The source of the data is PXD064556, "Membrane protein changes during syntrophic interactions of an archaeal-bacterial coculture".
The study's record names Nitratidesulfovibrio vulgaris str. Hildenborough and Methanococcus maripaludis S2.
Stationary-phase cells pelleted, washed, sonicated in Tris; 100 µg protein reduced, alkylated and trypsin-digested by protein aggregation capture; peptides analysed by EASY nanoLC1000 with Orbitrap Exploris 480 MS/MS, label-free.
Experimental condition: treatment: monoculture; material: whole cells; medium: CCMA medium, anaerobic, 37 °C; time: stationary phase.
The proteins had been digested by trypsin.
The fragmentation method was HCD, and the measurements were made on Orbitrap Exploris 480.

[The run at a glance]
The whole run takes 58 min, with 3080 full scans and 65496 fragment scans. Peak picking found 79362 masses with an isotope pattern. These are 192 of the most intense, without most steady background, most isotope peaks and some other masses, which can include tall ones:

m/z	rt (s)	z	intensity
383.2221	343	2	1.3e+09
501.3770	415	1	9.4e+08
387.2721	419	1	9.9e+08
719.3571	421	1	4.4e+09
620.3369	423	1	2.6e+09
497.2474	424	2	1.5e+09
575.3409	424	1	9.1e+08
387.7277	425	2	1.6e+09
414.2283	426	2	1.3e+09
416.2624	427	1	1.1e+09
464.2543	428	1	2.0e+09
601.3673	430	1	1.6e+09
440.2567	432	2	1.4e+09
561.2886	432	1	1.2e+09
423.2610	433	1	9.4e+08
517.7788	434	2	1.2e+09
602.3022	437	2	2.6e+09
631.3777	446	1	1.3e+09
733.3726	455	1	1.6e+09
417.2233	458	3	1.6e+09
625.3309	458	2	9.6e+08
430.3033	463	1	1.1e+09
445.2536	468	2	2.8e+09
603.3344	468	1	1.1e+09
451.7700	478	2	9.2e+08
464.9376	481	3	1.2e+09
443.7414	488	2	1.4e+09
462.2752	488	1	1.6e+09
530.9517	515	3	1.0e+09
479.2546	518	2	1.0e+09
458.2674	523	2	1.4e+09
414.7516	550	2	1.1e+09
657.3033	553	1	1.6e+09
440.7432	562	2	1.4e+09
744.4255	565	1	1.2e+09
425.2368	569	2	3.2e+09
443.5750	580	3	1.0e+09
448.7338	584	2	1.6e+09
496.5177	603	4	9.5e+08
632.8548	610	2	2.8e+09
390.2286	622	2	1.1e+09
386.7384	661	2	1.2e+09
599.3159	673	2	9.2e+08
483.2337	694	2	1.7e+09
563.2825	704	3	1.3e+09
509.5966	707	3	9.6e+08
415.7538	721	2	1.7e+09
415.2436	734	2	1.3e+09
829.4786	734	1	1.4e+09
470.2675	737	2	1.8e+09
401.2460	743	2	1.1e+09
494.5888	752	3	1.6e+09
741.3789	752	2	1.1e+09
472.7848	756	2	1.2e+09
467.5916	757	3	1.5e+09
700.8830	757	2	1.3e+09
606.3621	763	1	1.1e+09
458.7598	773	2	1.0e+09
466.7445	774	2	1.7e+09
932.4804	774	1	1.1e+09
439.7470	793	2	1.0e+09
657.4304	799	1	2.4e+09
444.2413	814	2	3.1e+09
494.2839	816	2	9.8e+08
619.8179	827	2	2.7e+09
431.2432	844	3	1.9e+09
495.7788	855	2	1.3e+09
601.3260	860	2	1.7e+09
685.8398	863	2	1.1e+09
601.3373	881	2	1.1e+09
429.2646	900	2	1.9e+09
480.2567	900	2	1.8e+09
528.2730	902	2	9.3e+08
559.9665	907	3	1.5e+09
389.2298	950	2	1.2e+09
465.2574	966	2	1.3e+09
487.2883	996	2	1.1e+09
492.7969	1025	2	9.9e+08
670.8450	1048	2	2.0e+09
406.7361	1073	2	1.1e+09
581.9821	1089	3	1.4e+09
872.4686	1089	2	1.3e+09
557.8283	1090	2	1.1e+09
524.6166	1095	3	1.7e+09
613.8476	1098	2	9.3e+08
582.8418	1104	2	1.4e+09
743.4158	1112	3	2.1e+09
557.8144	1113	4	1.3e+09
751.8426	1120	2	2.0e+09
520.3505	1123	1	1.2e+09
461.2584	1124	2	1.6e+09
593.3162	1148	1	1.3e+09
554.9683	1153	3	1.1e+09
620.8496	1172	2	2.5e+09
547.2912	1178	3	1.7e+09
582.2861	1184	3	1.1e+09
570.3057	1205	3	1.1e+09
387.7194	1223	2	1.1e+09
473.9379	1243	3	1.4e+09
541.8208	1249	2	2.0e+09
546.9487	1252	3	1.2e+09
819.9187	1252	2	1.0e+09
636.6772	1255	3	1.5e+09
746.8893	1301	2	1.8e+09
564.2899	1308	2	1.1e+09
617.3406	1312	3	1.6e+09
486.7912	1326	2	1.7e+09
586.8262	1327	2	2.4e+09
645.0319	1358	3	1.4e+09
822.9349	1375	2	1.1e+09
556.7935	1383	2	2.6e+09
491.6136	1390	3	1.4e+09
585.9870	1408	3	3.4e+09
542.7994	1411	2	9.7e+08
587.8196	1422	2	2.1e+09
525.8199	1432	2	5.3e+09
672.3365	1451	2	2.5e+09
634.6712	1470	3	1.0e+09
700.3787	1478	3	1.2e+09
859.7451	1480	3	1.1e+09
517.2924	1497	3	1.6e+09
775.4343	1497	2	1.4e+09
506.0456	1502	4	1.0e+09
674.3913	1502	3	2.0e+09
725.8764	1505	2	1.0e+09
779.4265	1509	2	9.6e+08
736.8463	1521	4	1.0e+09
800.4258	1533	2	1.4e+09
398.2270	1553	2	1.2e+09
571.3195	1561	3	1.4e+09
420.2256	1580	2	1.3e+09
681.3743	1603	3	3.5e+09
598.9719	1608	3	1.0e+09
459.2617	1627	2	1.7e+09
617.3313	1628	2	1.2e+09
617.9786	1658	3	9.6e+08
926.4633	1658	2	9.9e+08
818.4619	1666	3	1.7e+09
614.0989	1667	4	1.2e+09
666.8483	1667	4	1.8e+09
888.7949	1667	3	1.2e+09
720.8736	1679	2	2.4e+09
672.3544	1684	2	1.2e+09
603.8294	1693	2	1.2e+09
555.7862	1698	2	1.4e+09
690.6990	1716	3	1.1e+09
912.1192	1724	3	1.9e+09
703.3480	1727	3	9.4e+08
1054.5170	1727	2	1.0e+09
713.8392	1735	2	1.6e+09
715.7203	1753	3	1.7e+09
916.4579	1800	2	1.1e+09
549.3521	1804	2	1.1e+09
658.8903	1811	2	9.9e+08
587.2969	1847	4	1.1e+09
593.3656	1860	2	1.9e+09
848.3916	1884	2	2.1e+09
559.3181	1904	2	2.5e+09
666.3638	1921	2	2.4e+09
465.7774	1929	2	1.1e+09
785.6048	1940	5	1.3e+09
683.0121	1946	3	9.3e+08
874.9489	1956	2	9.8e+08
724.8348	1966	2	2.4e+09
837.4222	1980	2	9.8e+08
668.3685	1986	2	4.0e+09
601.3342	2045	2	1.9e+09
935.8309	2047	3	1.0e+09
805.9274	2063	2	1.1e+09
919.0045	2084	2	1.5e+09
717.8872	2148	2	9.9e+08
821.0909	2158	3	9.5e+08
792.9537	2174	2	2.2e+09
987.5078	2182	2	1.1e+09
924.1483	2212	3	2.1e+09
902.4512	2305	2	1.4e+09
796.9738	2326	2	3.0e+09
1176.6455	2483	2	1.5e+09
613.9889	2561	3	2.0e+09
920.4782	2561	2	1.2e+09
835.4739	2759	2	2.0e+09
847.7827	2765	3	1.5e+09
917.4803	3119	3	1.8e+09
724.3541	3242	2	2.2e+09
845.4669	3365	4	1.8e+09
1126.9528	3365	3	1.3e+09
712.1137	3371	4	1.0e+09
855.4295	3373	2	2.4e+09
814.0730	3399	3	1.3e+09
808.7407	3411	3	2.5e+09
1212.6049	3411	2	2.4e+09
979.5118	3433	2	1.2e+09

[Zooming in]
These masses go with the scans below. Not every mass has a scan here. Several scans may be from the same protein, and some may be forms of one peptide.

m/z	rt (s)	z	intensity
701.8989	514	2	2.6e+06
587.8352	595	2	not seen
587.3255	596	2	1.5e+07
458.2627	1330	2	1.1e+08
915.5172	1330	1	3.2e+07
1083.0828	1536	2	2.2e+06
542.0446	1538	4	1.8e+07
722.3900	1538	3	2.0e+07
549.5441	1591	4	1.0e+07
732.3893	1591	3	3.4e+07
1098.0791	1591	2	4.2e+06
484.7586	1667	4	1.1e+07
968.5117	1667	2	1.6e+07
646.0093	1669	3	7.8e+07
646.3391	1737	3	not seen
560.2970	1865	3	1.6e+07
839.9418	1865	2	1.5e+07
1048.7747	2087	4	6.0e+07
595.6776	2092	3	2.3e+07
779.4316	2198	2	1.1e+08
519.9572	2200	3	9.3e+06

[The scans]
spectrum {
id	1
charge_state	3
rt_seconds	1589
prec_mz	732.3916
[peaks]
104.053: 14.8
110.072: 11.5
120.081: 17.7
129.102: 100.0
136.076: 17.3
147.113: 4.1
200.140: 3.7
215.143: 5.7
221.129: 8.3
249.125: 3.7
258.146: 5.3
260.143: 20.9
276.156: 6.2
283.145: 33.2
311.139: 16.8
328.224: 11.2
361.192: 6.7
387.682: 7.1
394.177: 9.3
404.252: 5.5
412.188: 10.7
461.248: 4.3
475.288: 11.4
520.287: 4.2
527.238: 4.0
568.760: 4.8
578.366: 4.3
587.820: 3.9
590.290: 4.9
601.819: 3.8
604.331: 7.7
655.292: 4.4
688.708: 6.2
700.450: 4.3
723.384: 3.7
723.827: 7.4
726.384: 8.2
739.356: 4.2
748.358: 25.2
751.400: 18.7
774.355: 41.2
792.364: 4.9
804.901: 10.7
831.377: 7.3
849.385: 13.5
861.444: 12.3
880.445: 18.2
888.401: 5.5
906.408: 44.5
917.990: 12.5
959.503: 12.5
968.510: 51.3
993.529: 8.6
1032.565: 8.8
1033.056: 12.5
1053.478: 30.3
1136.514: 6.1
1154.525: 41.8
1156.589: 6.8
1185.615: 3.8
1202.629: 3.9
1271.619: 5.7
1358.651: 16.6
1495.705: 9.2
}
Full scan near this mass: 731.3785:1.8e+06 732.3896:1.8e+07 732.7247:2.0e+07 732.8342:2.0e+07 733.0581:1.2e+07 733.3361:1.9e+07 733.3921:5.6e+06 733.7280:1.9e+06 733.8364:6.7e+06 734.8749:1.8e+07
Explained peaks: 129.102 = y1-H2O, 968.510 = y16++, 748.358 = y12++, 260.143 = b2, 751.400 = y6, 880.445 = y7, 120.081 = immonium F, 136.076 = immonium Y, 1358.651 = y11, 104.053 = immonium M, 917.990 = y15++, 959.503 = y16-H2O++, 861.444 = y14++, 110.072 = immonium H, 475.288 = y4, 328.224 = internal TLL, 804.901 = y13++, 1495.705 = y12, 1032.565 = y17++, 993.529 = y8, 726.384 = precursor-H2O+++, 604.331 = y5, 1156.589 = y9, 361.192 = b3, 276.156 = y2, 688.708 = y17+++, 1271.619 = y10, 404.252 = y3, 258.146 = y2-H2O, 700.450 = b6, 520.287 = b9++, 739.356 = y12-H2O++, 147.113 = y1, 1202.629 = b10, 601.819 = b10++, 200.140 = internal AK
Proposed peptides: {"MKTLLIHSDYLEFEAKEK": "firm"}
Likely interfering peptide: FYTYGGWEQSAR, charge 2, m/z 732.83; its peaks: 311.139 = b2, 412.188 = b3, 461.248 = y4, 590.290 = y5, 1053.478 = y9, 1154.525 = y10

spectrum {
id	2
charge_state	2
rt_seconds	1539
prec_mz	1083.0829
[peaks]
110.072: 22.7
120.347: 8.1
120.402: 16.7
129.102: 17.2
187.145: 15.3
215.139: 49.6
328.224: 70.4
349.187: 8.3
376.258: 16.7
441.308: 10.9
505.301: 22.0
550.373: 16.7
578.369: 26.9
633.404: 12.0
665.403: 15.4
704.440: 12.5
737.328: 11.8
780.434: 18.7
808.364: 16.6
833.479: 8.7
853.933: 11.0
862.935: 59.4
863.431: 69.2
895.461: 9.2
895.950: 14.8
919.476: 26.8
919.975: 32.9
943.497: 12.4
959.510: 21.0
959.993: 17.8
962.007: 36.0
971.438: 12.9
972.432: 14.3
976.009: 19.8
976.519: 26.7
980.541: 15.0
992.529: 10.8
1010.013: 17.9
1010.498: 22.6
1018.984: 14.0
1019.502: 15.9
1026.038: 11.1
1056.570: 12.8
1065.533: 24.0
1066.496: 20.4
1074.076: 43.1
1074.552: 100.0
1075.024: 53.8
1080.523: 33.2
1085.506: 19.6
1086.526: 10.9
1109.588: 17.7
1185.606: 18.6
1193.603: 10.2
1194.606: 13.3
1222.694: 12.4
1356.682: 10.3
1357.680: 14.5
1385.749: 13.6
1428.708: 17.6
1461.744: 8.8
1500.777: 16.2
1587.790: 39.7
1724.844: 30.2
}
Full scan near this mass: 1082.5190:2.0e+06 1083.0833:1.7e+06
Explained peaks: 1074.552 = precursor-NH3++, 328.224 = b3, 863.431 = y14++ isotope, 862.935 = y14++, 215.139 = b2, 1074.076 = precursor-H2O++, 1587.790 = y13, 919.975 = y15++ isotope, 1724.844 = y14, 578.369 = b5, 919.476 = y15++, 976.519 = y16++ isotope, 110.072 = immonium H, 505.301 = y4, 959.510 = b16++, 976.009 = y16++, 780.434 = b7, 1185.606 = b10, 1010.013 = b17++, 1109.588 = y9, 129.102 = y1-H2O, 376.258 = y3, 550.373 = a5, 1500.777 = y12, 665.403 = b6, 187.145 = a2, 980.541 = y8, 1385.749 = y11, 1056.570 = b9, 704.440 = y6, 943.497 = b8, 1222.694 = y10, 633.404 = y5, 853.933 = y14-H2O++, 441.308 = b4, 895.461 = b15++, 1461.744 = b12, 833.479 = y7
Proposed peptides: {"TLLIHSDYLEFEAKEKTK": "firm"}

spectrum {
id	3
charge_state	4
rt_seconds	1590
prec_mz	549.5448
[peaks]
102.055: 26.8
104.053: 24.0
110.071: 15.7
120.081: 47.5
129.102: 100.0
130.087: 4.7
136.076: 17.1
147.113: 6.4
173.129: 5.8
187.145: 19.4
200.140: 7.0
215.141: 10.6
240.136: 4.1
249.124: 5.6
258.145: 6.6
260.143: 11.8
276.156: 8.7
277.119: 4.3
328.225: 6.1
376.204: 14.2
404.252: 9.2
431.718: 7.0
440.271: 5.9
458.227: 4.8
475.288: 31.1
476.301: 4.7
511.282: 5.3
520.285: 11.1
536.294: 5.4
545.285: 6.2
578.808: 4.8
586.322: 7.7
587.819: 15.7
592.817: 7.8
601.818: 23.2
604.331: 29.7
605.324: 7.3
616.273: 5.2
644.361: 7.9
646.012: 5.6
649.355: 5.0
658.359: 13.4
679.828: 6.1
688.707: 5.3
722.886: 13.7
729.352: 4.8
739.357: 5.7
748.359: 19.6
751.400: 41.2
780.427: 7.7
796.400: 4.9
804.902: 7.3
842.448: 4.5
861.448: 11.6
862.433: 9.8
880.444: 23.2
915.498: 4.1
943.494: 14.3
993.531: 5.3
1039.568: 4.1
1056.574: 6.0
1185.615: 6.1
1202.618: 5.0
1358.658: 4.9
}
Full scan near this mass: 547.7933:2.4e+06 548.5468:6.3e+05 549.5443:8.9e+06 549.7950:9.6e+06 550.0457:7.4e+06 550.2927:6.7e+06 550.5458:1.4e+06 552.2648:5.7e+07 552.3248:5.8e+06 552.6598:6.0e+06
Same neutral mass as scan 1, at another charge and at about the same time. Shared peaks include scan 1's y6, y7, y8, y11, y12++, y13++, y14++ and y17+++.
Explained peaks: 129.102 = y1-H2O, 120.081 = immonium F, 751.400 = y6, 475.288 = y4, 604.331 = y5, 102.055 = immonium E, 104.053 = immonium M, 601.818 = b10++, 880.444 = y7, 748.359 = y12++, 187.145 = internal TL-CO, 136.076 = immonium Y, 110.071 = immonium H, 376.204 = y6++, 722.886 = b12++, 658.359 = b11++, 260.143 = b2, 861.448 = y14++, 520.285 = b9++, 215.141 = internal TL, 862.433 = y7-H2O, 404.252 = y3, 276.156 = y2, 592.817 = b10-H2O++, 586.322 = y5-H2O, 804.902 = y13++, 431.718 = y7-H2O++, 200.140 = internal AK, 258.145 = y2-H2O, 147.113 = y1, 545.285 = precursor-NH3++++, 328.225 = internal TLL, 679.828 = y11++, 739.357 = y12-H2O++, 249.124 = internal EF-CO, 646.012 = y16+++, 688.707 = y17+++, 993.531 = y8, 511.282 = b9-H2O++, 649.355 = b11-H2O++, 1202.618 = b10, 1358.658 = y11, 458.227 = internal EAKE, 130.087 = y1-NH3, 277.119 = internal EF, 1039.568 = b9
Proposed peptides: {"MKTLLIHSDYLEFEAKEK": "firm"}

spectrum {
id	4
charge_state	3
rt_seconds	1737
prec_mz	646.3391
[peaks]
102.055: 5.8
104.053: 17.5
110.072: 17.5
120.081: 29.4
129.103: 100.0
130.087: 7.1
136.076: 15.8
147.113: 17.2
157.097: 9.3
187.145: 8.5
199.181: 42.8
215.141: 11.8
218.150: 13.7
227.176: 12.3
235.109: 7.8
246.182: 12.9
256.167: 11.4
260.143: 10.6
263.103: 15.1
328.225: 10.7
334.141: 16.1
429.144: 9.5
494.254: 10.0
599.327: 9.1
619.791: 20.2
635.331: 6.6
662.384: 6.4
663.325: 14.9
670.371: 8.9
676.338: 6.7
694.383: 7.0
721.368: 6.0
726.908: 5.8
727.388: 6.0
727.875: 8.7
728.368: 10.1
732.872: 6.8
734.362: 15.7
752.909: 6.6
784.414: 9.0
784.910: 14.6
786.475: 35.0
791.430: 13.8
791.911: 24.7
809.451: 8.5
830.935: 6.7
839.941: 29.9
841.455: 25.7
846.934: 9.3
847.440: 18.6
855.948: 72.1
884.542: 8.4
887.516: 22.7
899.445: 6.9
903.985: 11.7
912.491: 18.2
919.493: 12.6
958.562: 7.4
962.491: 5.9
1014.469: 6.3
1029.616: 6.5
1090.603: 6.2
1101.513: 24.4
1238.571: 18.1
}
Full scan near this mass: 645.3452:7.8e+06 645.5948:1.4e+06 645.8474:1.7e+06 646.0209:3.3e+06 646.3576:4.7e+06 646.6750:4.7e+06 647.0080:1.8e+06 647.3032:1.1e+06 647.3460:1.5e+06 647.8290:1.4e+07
Explained peaks: 129.103 = y1-H2O, 120.081 = immonium F, 110.072 = immonium H, 147.113 = y1, 136.076 = immonium Y, 734.362 = y6-NH3, 215.141 = b2, 328.225 = b3, 187.145 = a2, 130.087 = y1-NH3, 830.935 = b14++, 102.055 = immonium E
Proposed peptides: {"TLLIHSDYLEFEAKEK selected as M+1": "speculative"}

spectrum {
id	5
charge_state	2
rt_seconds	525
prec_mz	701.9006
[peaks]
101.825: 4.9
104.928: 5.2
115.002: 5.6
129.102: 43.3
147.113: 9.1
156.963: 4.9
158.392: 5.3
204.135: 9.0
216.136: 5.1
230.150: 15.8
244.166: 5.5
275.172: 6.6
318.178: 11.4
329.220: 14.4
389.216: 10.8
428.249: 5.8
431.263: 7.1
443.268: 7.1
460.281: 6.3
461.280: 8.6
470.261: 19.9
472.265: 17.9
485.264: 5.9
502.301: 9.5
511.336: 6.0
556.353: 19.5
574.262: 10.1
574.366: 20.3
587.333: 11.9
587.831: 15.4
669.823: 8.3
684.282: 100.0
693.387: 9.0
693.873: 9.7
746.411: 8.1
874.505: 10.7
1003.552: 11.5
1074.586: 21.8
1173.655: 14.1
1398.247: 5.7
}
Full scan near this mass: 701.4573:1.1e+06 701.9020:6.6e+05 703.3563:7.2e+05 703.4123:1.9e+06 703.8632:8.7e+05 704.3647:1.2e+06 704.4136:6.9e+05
Explained peaks: 129.102 = y1-H2O, 1074.586 = y10, 230.150 = b2, 587.831 = y11++ isotope, 329.220 = b3, 1173.655 = y11, 587.333 = y11++, 1003.552 = y9, 318.178 = y3, 874.505 = y8, 147.113 = y1, 693.387 = precursor-NH3++, 204.135 = y2, 746.411 = y7, 431.263 = y4
Proposed peptides: {"TKVAEKTDVLNGK": "firm"}

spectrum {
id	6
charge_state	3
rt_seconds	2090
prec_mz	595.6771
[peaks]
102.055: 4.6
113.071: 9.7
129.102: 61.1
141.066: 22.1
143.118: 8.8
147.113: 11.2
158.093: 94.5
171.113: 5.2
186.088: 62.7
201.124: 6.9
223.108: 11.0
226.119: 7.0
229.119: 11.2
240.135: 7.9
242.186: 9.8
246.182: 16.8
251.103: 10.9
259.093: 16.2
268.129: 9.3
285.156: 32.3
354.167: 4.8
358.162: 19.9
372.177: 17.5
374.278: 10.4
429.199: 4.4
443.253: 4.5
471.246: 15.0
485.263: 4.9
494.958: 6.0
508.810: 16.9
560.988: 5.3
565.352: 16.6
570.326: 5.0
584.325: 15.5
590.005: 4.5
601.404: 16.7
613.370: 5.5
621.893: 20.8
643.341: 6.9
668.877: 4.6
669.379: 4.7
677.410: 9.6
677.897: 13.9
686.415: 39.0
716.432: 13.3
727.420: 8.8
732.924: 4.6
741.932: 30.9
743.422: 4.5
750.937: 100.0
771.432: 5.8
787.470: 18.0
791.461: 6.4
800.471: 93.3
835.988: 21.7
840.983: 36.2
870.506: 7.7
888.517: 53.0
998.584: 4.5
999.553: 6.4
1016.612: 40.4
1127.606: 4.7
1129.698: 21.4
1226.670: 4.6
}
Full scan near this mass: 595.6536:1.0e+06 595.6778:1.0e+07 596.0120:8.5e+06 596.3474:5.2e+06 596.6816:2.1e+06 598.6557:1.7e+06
Explained peaks: 750.937 = y13++, 158.093 = a2, 800.471 = y14++, 186.088 = b2, 129.102 = y1-H2O, 888.517 = y8, 1016.612 = y9, 686.415 = y12++, 285.156 = b3, 741.932 = y13-H2O++, 835.988 = y15++, 1129.698 = y10, 621.893 = y11++, 358.162 = internal VEE, 787.470 = y7, 372.177 = internal EEI, 508.810 = y9++, 246.182 = y2, 601.404 = y5, 565.352 = y10++, 259.093 = internal EE, 471.246 = internal VEEI, 677.897 = y12-NH3++, 716.432 = y6, 147.113 = y1, 229.119 = internal VE, 374.278 = y3, 242.186 = internal IK, 677.410 = y12-H2O++, 268.129 = b3-NH3, 143.118 = internal AV-CO, 870.506 = y8-H2O, 201.124 = internal VE-CO, 791.461 = y14-H2O++, 171.113 = internal AV, 485.263 = internal EEII, 354.167 = internal EEI-H2O, 102.055 = immonium E, 590.005 = precursor-NH3+++, 429.199 = internal AVEE
Proposed peptides: {"NAVEEIIKTADNLKVK": "firm"}

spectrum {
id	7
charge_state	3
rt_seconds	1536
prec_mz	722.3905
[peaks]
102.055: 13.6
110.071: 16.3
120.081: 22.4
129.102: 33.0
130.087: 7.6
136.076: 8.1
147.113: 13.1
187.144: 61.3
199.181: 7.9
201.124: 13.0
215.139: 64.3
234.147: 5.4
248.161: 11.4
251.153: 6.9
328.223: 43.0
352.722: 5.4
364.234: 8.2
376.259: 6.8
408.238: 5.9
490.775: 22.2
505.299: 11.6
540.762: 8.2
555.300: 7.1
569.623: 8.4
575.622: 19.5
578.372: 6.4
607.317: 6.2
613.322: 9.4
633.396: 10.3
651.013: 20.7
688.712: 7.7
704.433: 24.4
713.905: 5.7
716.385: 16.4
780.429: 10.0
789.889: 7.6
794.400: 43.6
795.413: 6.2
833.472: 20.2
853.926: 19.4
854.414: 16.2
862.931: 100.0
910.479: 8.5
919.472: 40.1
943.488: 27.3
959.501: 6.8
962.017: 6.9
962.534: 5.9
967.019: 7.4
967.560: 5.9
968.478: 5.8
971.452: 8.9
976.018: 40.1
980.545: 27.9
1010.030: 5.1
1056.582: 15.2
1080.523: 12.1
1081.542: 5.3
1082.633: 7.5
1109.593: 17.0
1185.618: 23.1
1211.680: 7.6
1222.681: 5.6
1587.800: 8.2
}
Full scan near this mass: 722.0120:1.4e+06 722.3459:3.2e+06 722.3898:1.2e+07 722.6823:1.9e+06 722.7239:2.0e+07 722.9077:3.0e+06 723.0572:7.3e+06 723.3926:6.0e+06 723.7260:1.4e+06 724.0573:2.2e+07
The same neutral mass as scan 2, in a different charge state and at about the same time. The peaks in common include that scan's y7, y8, y9, y10, y13, y14++, y15++ and y16++.
Explained peaks: 862.931 = y14++, 215.139 = b2, 187.144 = a2, 794.400 = y13++, 328.223 = b3, 919.472 = y15++, 976.018 = y16++, 129.102 = y1-H2O, 980.545 = y8, 943.488 = b8, 704.433 = y6, 1185.618 = b10, 120.081 = immonium F, 490.775 = y8++, 651.013 = y16+++, 833.472 = y7, 853.926 = y14-H2O++, 1109.593 = y9, 716.385 = precursor-H2O+++, 110.071 = immonium H, 854.414 = y14-NH3++, 1056.582 = b9, 102.055 = immonium E, 147.113 = y1, 505.299 = y4, 248.161 = y2, 633.396 = y5, 780.429 = b7, 613.322 = y15+++, 910.479 = y15-H2O++, 1587.800 = y13, 364.234 = internal LIH, 136.076 = immonium Y, 688.712 = y17+++, 130.087 = y1-NH3, 967.019 = y16-H2O++, 555.300 = y9++, 251.153 = internal IH, 376.259 = y3, 959.501 = b16++, 578.372 = b5, 962.534 = y8-H2O, 408.238 = y7-H2O++, 1222.681 = y10, 352.722 = y6++, 1010.030 = b17++
Proposed peptides: {"TLLIHSDYLEFEAKEKTK": "firm"}

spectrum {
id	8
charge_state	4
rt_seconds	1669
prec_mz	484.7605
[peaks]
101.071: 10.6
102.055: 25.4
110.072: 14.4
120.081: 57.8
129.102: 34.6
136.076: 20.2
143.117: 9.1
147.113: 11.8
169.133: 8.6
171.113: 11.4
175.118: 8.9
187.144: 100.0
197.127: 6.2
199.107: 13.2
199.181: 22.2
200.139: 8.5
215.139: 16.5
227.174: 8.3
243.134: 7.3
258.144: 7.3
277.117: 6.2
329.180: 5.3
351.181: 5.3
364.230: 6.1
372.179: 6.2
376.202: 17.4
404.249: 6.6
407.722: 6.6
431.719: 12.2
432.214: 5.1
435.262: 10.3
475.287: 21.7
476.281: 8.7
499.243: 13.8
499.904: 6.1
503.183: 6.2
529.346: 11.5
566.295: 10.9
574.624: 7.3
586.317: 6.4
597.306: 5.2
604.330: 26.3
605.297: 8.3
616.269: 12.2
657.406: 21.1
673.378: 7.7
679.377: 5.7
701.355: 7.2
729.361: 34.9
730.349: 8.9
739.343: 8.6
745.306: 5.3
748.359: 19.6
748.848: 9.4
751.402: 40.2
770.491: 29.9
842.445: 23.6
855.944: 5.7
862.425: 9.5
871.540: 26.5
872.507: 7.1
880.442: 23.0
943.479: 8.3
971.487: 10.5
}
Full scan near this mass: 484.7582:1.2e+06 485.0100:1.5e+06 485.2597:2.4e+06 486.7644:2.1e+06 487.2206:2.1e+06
Relative to scan 7, this peptide measures about 229.14 Da lighter. Recurring here: scan 7's b2, b8 and y1. Shifted by that mass, divided by the ion's charge: that scan's y5 to 404.249 (y3 here), y6 to 475.287 (y4 here), y7 to 604.330 (y5 here), y8 to 751.402 (y6 here), y8++ to 376.202 (y6++ here).
Explained peaks: 187.144 = a2, 120.081 = immonium F, 751.402 = y6, 129.102 = y1-H2O, 604.330 = y5, 102.055 = immonium E, 880.442 = y7, 199.181 = internal LL-CO, 475.287 = y4, 136.076 = immonium Y, 748.359 = y12++, 376.202 = y6++, 215.139 = b2, 110.072 = immonium H, 499.243 = y12+++, 431.719 = y7-H2O++, 147.113 = y1, 862.425 = y7-H2O, 739.343 = y12-H2O++, 200.139 = internal AK, 227.174 = internal LL, 943.479 = b8, 258.144 = y2-H2O, 243.134 = internal LE, 574.624 = y14+++, 404.249 = y3, 586.317 = y5-H2O, 197.127 = b2-H2O, 277.117 = internal EF, 329.180 = internal EAK, 597.306 = b15+++, 432.214 = y7-NH3++
Proposed peptides: {"TLLIHSDYLEFEAKEK": "firm"}

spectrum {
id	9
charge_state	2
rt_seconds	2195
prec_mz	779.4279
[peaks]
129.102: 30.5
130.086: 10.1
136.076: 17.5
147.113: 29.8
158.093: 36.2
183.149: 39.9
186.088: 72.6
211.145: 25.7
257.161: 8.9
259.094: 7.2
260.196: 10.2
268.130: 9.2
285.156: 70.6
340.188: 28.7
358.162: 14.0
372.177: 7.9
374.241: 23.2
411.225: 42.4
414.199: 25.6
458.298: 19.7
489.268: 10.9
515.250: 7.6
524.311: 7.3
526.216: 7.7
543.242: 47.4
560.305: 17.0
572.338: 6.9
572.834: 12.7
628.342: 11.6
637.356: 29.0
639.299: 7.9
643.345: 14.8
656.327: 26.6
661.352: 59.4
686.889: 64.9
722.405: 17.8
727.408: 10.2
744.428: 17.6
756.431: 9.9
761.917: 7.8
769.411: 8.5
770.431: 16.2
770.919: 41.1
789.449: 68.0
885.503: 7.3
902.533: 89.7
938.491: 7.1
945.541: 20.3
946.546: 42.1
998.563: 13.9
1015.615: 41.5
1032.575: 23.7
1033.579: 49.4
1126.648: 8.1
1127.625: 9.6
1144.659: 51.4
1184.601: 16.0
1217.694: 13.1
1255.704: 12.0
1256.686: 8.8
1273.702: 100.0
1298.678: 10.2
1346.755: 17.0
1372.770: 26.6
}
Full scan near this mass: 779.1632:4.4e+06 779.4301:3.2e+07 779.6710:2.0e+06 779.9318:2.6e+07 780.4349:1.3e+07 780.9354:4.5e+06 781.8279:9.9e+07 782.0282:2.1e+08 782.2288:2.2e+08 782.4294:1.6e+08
Compared with scan 6, this peptide measures about 227.17 Da lighter. Shared peaks include that scan's b2, b3 and y1. Shifted by that mass: scan 6's y5 to 374.241 (y3 here), y6 to 489.268 (y4 here), y7 to 560.305 (y5 here), y8 to 661.352 (y6 here), y9 to 789.449 (y7 here).
Explained peaks: 1273.702 = y11, 902.533 = y8, 186.088 = b2, 285.156 = b3, 789.449 = y7, 686.889 = y12++, 661.352 = y6, 1144.659 = y10, 543.242 = b5, 1015.615 = y9, 770.919 = precursor-NH3++, 158.093 = a2, 129.102 = y1-H2O, 147.113 = y1, 637.356 = y11++, 656.327 = b6, 1372.770 = y12, 414.199 = b4, 374.241 = y3, 722.405 = y13++, 560.305 = y5, 770.431 = precursor-H2O++, 643.345 = y6-H2O, 358.162 = internal VEE, 998.563 = b9, 572.834 = y10++, 489.268 = y4, 260.196 = y2, 130.086 = y1-NH3, 1127.625 = y10-NH3, 268.130 = b3-NH3, 257.161 = a3, 1256.686 = y11-NH3, 769.411 = b7, 1126.648 = y10-H2O, 372.177 = internal EEI, 639.299 = b6-NH3, 526.216 = b5-NH3, 515.250 = a5, 885.503 = y8-NH3, 259.094 = internal EE
Proposed peptides: {"NAVEEIIKTADNLK": "firm"}

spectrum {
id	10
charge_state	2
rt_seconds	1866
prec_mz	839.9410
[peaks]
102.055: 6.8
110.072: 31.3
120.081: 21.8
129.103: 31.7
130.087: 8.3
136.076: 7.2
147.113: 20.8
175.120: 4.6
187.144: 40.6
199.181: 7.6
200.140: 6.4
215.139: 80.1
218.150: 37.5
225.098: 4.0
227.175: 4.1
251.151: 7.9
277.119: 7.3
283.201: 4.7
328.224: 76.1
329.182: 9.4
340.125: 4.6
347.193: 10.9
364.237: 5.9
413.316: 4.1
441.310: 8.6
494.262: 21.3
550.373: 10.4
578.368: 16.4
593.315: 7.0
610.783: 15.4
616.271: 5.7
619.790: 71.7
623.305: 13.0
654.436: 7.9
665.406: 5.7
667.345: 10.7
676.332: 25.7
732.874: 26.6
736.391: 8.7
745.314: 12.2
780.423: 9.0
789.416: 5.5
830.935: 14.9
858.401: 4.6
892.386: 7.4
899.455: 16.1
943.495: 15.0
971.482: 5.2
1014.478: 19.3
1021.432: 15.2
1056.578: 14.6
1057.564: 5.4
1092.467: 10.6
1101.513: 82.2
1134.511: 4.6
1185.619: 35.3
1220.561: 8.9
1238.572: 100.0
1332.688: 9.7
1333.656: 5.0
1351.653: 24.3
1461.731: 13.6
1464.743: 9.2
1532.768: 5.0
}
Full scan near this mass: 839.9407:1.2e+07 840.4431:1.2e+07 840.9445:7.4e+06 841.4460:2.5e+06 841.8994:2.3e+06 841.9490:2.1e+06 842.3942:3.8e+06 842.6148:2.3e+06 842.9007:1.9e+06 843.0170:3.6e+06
Compared with scan 8, the neutral mass is about 257.15 Da lighter. Recurring here: scan 8's b2, b8 and y1. Moved by the same mass, divided by the ion's charge: scan 8's y5 to 347.193 (y3 here), y6 to 494.262 (y4 here), y7 to 623.305 (y5 here), y12++ to 619.790 (y10++ here).
Explained peaks: 1238.572 = y10, 1101.513 = y9, 215.139 = b2, 328.224 = b3, 619.790 = y10++, 187.144 = a2, 218.150 = y2, 1185.619 = b10, 129.103 = y1-H2O, 110.072 = immonium H, 732.874 = y12++, 676.332 = y11++, 1351.653 = y11, 120.081 = immonium F, 494.262 = y4, 147.113 = y1, 1014.478 = y8, 578.368 = b5, 899.455 = y7, 610.783 = y10-H2O++, 943.495 = b8, 830.935 = precursor-H2O++, 1056.578 = b9, 1461.731 = b12, 623.305 = y5, 347.193 = y3, 550.373 = a5, 1332.688 = b11, 329.182 = y3-H2O, 1464.743 = y12, 780.423 = b7, 1220.561 = y10-H2O, 736.391 = y6, 441.310 = b4, 130.087 = y1-NH3, 251.151 = internal IH, 199.181 = internal LL-CO, 277.119 = internal EF, 136.076 = immonium Y, 593.315 = b10++, 102.055 = immonium E, 200.140 = y2-H2O, 364.237 = internal LIH, 665.406 = b6, 789.416 = y13++, 1532.768 = b13, 1333.656 = y11-H2O, 340.125 = internal HSD, 227.175 = internal LL, 413.316 = a4, 225.098 = internal HS
Proposed peptides: {"TLLIHSDYLEFEAK": "firm"}

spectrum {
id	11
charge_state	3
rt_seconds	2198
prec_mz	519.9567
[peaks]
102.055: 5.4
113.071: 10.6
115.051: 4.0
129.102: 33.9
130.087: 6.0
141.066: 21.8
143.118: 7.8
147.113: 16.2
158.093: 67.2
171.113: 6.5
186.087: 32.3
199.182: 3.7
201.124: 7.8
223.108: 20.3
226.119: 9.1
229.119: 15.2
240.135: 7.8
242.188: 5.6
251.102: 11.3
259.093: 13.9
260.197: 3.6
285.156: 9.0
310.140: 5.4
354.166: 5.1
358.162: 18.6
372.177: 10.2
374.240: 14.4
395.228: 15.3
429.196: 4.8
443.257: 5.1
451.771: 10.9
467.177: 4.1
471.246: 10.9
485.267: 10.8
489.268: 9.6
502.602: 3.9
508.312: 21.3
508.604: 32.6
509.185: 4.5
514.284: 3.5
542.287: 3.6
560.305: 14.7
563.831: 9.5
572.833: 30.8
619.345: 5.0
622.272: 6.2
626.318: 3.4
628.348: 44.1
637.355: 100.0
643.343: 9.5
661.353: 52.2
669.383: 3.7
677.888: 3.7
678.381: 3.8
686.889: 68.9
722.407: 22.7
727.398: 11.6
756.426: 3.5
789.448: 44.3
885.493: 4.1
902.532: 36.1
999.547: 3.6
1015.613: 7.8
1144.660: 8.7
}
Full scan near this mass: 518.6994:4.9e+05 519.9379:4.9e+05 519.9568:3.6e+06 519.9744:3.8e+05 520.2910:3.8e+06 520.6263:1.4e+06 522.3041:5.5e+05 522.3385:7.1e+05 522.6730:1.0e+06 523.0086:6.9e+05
The same neutral mass as scan 9, in a different charge state and at about the same time. Recurring here: that scan's y7, y8, y9, y10, y10++, y11++, y12++ and y13++.
Explained peaks: 637.355 = y11++, 686.889 = y12++, 158.093 = a2, 661.353 = y6, 789.448 = y7, 628.348 = y11-H2O++, 902.532 = y8, 129.102 = y1-H2O, 186.087 = b2, 572.833 = y10++, 722.407 = y13++, 508.312 = y9++, 358.162 = internal VEE, 147.113 = y1, 395.228 = y7++, 229.119 = internal VE, 560.305 = y5, 374.240 = y3, 259.093 = internal EE, 471.246 = internal VEEI, 451.771 = y8++, 372.177 = internal EEI, 489.268 = y4, 563.831 = y10-H2O++, 643.343 = y6-H2O, 285.156 = b3, 1144.660 = y10, 1015.613 = y9, 201.124 = internal VE-CO, 143.118 = internal AV-CO, 171.113 = internal AV, 130.087 = y1-NH3, 242.188 = y2-H2O, 102.055 = immonium E, 443.257 = y8-NH3++, 354.166 = internal EEI-H2O, 429.196 = internal AVEE, 678.381 = y12-NH3++, 677.888 = y12-H2O++, 260.197 = y2, 514.284 = precursor-NH3+++
Proposed peptides: {"NAVEEIIKTADNLK": "firm"}

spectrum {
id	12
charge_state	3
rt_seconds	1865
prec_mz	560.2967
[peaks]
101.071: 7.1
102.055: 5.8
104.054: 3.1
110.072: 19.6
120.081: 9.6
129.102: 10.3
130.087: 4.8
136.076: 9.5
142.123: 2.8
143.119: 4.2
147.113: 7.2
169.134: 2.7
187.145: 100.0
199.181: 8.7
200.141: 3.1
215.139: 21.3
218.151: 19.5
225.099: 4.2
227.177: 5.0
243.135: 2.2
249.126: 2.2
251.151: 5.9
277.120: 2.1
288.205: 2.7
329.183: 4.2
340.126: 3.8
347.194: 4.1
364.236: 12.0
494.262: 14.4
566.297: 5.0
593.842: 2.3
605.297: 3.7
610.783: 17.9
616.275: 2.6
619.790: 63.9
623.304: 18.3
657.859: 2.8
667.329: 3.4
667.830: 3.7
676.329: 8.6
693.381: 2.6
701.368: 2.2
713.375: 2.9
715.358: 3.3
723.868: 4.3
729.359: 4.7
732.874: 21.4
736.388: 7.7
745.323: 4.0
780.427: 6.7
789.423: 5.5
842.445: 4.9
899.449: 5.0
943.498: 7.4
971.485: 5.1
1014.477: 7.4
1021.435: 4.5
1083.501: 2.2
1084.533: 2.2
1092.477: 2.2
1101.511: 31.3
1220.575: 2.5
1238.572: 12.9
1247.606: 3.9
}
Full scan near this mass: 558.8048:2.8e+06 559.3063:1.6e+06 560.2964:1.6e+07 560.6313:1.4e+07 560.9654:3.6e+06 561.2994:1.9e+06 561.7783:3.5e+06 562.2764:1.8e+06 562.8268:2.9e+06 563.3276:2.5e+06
The same neutral mass as scan 10, at another charge and at about the same time. Shared peaks include that scan's y7, y8, y9, y10, y10++, y11++, y12++ and y13++.
Explained peaks: 187.145 = a2, 619.790 = y10++, 1101.511 = y9, 732.874 = y12++, 215.139 = b2, 110.072 = immonium H, 218.151 = y2, 623.304 = y5, 610.783 = y10-H2O++, 494.262 = y4, 1238.572 = y10, 364.236 = internal LIH, 129.102 = y1-H2O, 120.081 = immonium F, 136.076 = immonium Y, 199.181 = internal LL-CO, 676.329 = y11++, 736.388 = y6, 943.498 = b8, 1014.477 = y8, 147.113 = y1, 780.427 = b7, 251.151 = internal IH, 102.055 = immonium E, 789.423 = y13++, 227.177 = internal LL, 899.449 = y7, 130.087 = y1-NH3, 723.868 = y12-H2O++, 329.183 = y3-H2O, 225.099 = internal HS, 347.194 = y3, 340.126 = internal HSD, 667.830 = y11-H2O++ isotope, 605.297 = y5-H2O, 667.329 = y11-H2O++, 200.141 = y2-H2O, 249.126 = internal EF-CO, 243.135 = internal LE, 1083.501 = y9-H2O, 277.120 = internal EF
Proposed peptides: {"TLLIHSDYLEFEAK": "firm"}

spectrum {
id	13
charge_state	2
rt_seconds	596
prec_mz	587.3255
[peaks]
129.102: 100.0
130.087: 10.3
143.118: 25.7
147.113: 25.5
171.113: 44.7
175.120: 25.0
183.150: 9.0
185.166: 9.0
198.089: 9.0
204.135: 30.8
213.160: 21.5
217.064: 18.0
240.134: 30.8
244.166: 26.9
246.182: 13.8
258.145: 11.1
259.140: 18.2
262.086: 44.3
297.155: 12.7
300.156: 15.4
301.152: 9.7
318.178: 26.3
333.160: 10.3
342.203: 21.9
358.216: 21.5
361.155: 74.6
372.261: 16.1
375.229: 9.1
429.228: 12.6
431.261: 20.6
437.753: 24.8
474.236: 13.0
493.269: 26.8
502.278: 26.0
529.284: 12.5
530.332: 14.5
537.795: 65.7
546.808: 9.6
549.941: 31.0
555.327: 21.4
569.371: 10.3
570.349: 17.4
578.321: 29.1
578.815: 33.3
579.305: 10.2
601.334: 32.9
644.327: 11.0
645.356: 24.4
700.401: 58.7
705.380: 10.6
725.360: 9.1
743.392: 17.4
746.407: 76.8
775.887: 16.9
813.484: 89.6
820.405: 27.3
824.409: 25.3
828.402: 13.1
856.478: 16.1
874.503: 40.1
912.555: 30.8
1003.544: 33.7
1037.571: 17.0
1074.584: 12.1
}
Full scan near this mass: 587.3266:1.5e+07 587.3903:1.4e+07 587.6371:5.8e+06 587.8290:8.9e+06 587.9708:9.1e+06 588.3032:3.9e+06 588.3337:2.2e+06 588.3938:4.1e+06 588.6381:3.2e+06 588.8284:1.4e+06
Compared with scan 5, this peptide measures about 229.15 Da lighter. Recurring here: that scan's y1, y2, y3, y4, y7, y8, y9 and y10.
Explained peaks: 129.102 = y1-H2O, 746.407 = y7, 537.795 = y10++, 171.113 = b2, 874.503 = y8, 1003.544 = y9, 578.815 = precursor-NH3++, 240.134 = internal EK-H2O, 204.135 = y2, 578.321 = precursor-H2O++, 493.269 = y9-H2O++, 318.178 = y3, 502.278 = y9++, 143.118 = a2, 147.113 = y1, 437.753 = y8++, 645.356 = y6, 213.160 = internal VL, 431.261 = y4, 743.392 = b7, 856.478 = b8, 300.156 = b3, 530.332 = y5, 529.284 = y10-NH3++, 1074.584 = y10, 258.145 = internal EK, 644.327 = b6, 130.087 = y1-NH3, 301.152 = y3-NH3, 185.166 = internal VL-CO
Proposed peptides: {"VAEKTDVLNGK": "good"}

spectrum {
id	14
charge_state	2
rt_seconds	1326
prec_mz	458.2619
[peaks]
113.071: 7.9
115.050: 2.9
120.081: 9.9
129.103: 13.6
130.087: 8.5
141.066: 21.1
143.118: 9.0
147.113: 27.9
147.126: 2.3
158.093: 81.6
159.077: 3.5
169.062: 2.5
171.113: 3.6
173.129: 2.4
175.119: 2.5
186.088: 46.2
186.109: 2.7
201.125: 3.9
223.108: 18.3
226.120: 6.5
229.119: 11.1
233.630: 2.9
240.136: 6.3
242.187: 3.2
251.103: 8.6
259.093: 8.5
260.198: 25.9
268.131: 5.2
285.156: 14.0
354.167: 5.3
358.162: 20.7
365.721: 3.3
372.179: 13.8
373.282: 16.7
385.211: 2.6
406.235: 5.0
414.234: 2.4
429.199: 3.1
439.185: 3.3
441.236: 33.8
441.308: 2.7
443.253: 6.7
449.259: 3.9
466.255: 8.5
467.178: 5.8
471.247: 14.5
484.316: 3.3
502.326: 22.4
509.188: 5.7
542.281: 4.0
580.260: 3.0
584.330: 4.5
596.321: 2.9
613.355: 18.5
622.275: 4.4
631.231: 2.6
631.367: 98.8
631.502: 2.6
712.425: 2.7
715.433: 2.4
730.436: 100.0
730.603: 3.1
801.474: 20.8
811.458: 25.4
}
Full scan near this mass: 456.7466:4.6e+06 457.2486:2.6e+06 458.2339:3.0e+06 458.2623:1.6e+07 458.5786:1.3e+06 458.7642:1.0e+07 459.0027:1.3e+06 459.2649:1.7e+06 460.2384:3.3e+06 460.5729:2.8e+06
Against scan 9, the neutral mass is about 642.33 Da lighter. The peaks in common include that scan's b2, b3, y1 and y2. Moved by the same mass, divided by the ion's charge: scan 9's y9 to 373.282 (y3 here), y10 to 502.326 (y4 here), y11 to 631.367 (y5 here), y12 to 730.436 (y6 here), y12++ to 365.721 (y6++ here).
Explained peaks: 730.436 = y6, 631.367 = y5, 158.093 = a2, 186.088 = b2, 147.113 = y1, 260.198 = y2, 502.326 = y4, 801.474 = y7, 358.162 = internal VEE, 613.355 = y5-H2O, 373.282 = y3, 471.247 = internal VEEI, 285.156 = b3, 372.179 = internal EEI, 129.103 = y1-H2O, 229.119 = internal VE, 143.118 = internal AV-CO, 130.087 = y1-NH3, 259.093 = internal EE, 354.167 = internal EEI-H2O, 268.131 = b3-NH3, 201.125 = internal VE-CO, 449.259 = precursor-H2O++, 171.113 = internal AV, 365.721 = y6++, 484.316 = y4-H2O, 242.187 = y2-H2O, 429.199 = internal AVEE, 712.425 = y6-H2O, 169.062 = b2-NH3
Proposed peptides: {"NAVEEIIK": "firm"}

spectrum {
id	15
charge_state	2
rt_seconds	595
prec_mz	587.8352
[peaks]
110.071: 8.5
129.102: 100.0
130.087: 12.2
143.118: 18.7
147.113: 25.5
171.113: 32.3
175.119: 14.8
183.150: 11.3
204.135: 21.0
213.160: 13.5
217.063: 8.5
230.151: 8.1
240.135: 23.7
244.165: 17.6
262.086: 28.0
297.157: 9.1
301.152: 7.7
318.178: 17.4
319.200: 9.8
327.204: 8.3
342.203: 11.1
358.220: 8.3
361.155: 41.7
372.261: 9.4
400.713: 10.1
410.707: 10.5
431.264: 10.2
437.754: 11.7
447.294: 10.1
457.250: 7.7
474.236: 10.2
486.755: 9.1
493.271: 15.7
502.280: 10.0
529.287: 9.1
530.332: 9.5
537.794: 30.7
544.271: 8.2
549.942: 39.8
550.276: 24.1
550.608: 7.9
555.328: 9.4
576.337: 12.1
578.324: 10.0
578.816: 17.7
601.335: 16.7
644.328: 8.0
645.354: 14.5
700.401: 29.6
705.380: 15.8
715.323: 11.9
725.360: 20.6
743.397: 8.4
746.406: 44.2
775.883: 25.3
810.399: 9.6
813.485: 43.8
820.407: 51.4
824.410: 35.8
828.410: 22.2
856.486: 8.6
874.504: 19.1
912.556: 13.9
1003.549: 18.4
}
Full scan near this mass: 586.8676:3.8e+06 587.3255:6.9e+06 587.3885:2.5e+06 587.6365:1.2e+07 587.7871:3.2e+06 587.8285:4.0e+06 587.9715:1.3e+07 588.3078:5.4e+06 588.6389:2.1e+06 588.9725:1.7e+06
Explained peaks: 129.102 = y1-H2O, 746.406 = y7, 171.113 = b2, 537.794 = y10++, 147.113 = y1, 204.135 = y2, 874.504 = y8, 143.118 = a2, 1003.549 = y9, 578.816 = precursor-NH3++, 318.178 = y3, 493.271 = y9-H2O++, 645.354 = y6, 130.087 = y1-NH3, 437.754 = y8++, 431.264 = y4, 502.280 = y9++, 578.324 = precursor-H2O++, 530.332 = y5, 529.287 = y10-NH3++, 856.486 = b8, 743.397 = b7, 327.204 = internal VLN, 644.328 = b6, 301.152 = y3-NH3
Proposed peptides: {"VAEKTDVLNGK selected as M+1": "firm"}

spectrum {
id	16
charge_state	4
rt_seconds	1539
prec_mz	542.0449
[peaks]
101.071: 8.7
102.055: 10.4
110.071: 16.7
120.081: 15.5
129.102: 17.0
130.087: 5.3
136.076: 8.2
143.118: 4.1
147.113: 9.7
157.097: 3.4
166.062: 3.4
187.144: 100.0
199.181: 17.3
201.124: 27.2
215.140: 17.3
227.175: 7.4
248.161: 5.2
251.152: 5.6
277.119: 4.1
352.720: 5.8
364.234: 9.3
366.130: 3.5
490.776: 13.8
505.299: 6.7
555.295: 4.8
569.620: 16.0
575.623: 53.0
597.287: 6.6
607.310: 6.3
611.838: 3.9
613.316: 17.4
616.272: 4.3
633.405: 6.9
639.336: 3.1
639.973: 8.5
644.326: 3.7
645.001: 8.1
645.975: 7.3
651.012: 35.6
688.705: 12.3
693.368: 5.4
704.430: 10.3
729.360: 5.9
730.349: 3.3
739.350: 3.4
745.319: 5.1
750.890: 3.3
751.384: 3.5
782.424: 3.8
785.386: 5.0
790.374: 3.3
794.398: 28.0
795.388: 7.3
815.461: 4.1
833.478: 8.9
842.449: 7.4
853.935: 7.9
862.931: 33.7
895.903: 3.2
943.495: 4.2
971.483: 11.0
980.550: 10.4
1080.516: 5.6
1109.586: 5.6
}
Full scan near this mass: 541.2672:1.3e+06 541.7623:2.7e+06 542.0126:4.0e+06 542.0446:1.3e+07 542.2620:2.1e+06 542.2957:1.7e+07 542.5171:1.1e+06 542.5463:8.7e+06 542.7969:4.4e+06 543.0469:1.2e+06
Same neutral mass as scan 2, at another charge and at about the same time. The peaks in common include scan 2's b2, b8, y4, y6, y7, y8, y9 and y14++.
Explained peaks: 187.144 = a2, 575.623 = y14+++, 651.012 = y16+++, 862.931 = y14++, 794.398 = y13++, 613.316 = y15+++, 199.181 = internal LL-CO, 215.140 = b2, 129.102 = y1-H2O, 110.071 = immonium H, 120.081 = immonium F, 490.776 = y8++, 688.705 = y17+++, 102.055 = immonium E, 980.550 = y8, 704.430 = y6, 147.113 = y1, 364.234 = internal LIH, 833.478 = y7, 136.076 = immonium Y, 853.935 = y14-H2O++, 227.175 = internal LL, 505.299 = y4, 352.720 = y6++, 1109.586 = y9, 251.152 = internal IH, 693.368 = y11++, 130.087 = y1-NH3, 248.161 = y2, 785.386 = y13-H2O++, 555.295 = y9++, 943.495 = b8, 815.461 = y7-H2O, 277.119 = internal EF, 611.838 = y10++, 366.130 = internal SDY, 750.890 = y12++
Proposed peptides: {"TLLIHSDYLEFEAKEKTK": "firm"}

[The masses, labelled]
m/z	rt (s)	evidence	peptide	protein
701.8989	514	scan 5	TKVAEKTDVLNGK	thrS
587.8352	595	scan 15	VAEKTDVLNGK selected as M+1	thrS
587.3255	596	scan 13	VAEKTDVLNGK	thrS
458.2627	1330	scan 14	NAVEEIIK	thrS
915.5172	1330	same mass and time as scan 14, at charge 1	NAVEEIIK	thrS
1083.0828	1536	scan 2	TLLIHSDYLEFEAKEKTK	thrS
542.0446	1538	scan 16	TLLIHSDYLEFEAKEKTK	thrS
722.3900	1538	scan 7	TLLIHSDYLEFEAKEKTK	thrS
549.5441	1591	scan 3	MKTLLIHSDYLEFEAKEK	thrS
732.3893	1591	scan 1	MKTLLIHSDYLEFEAKEK	thrS
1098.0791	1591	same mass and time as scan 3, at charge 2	MKTLLIHSDYLEFEAKEK	thrS
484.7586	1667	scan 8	TLLIHSDYLEFEAKEK	thrS
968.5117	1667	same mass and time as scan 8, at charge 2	TLLIHSDYLEFEAKEK	thrS
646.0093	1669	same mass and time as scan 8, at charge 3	TLLIHSDYLEFEAKEK	thrS
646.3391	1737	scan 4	TLLIHSDYLEFEAKEK selected as M+1 (only a guess)	thrS, if the peptide is right
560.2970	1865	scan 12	TLLIHSDYLEFEAK	thrS
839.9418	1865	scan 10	TLLIHSDYLEFEAK	thrS
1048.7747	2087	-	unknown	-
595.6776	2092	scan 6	NAVEEIIKTADNLKVK	thrS
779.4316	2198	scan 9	NAVEEIIKTADNLK	thrS
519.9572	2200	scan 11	NAVEEIIKTADNLK	thrS

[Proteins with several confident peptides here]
- Scans 1, 2, 3, 5, 6, 7, 8, 9, 10, 11, 12, 13, 14, 15 and 16: 9 peptides of Threonine--tRNA ligase (thrS, Q6M057). These scans cover residues 1-31 and 56-71 of its 622 residues. Scan 4 may belong here too.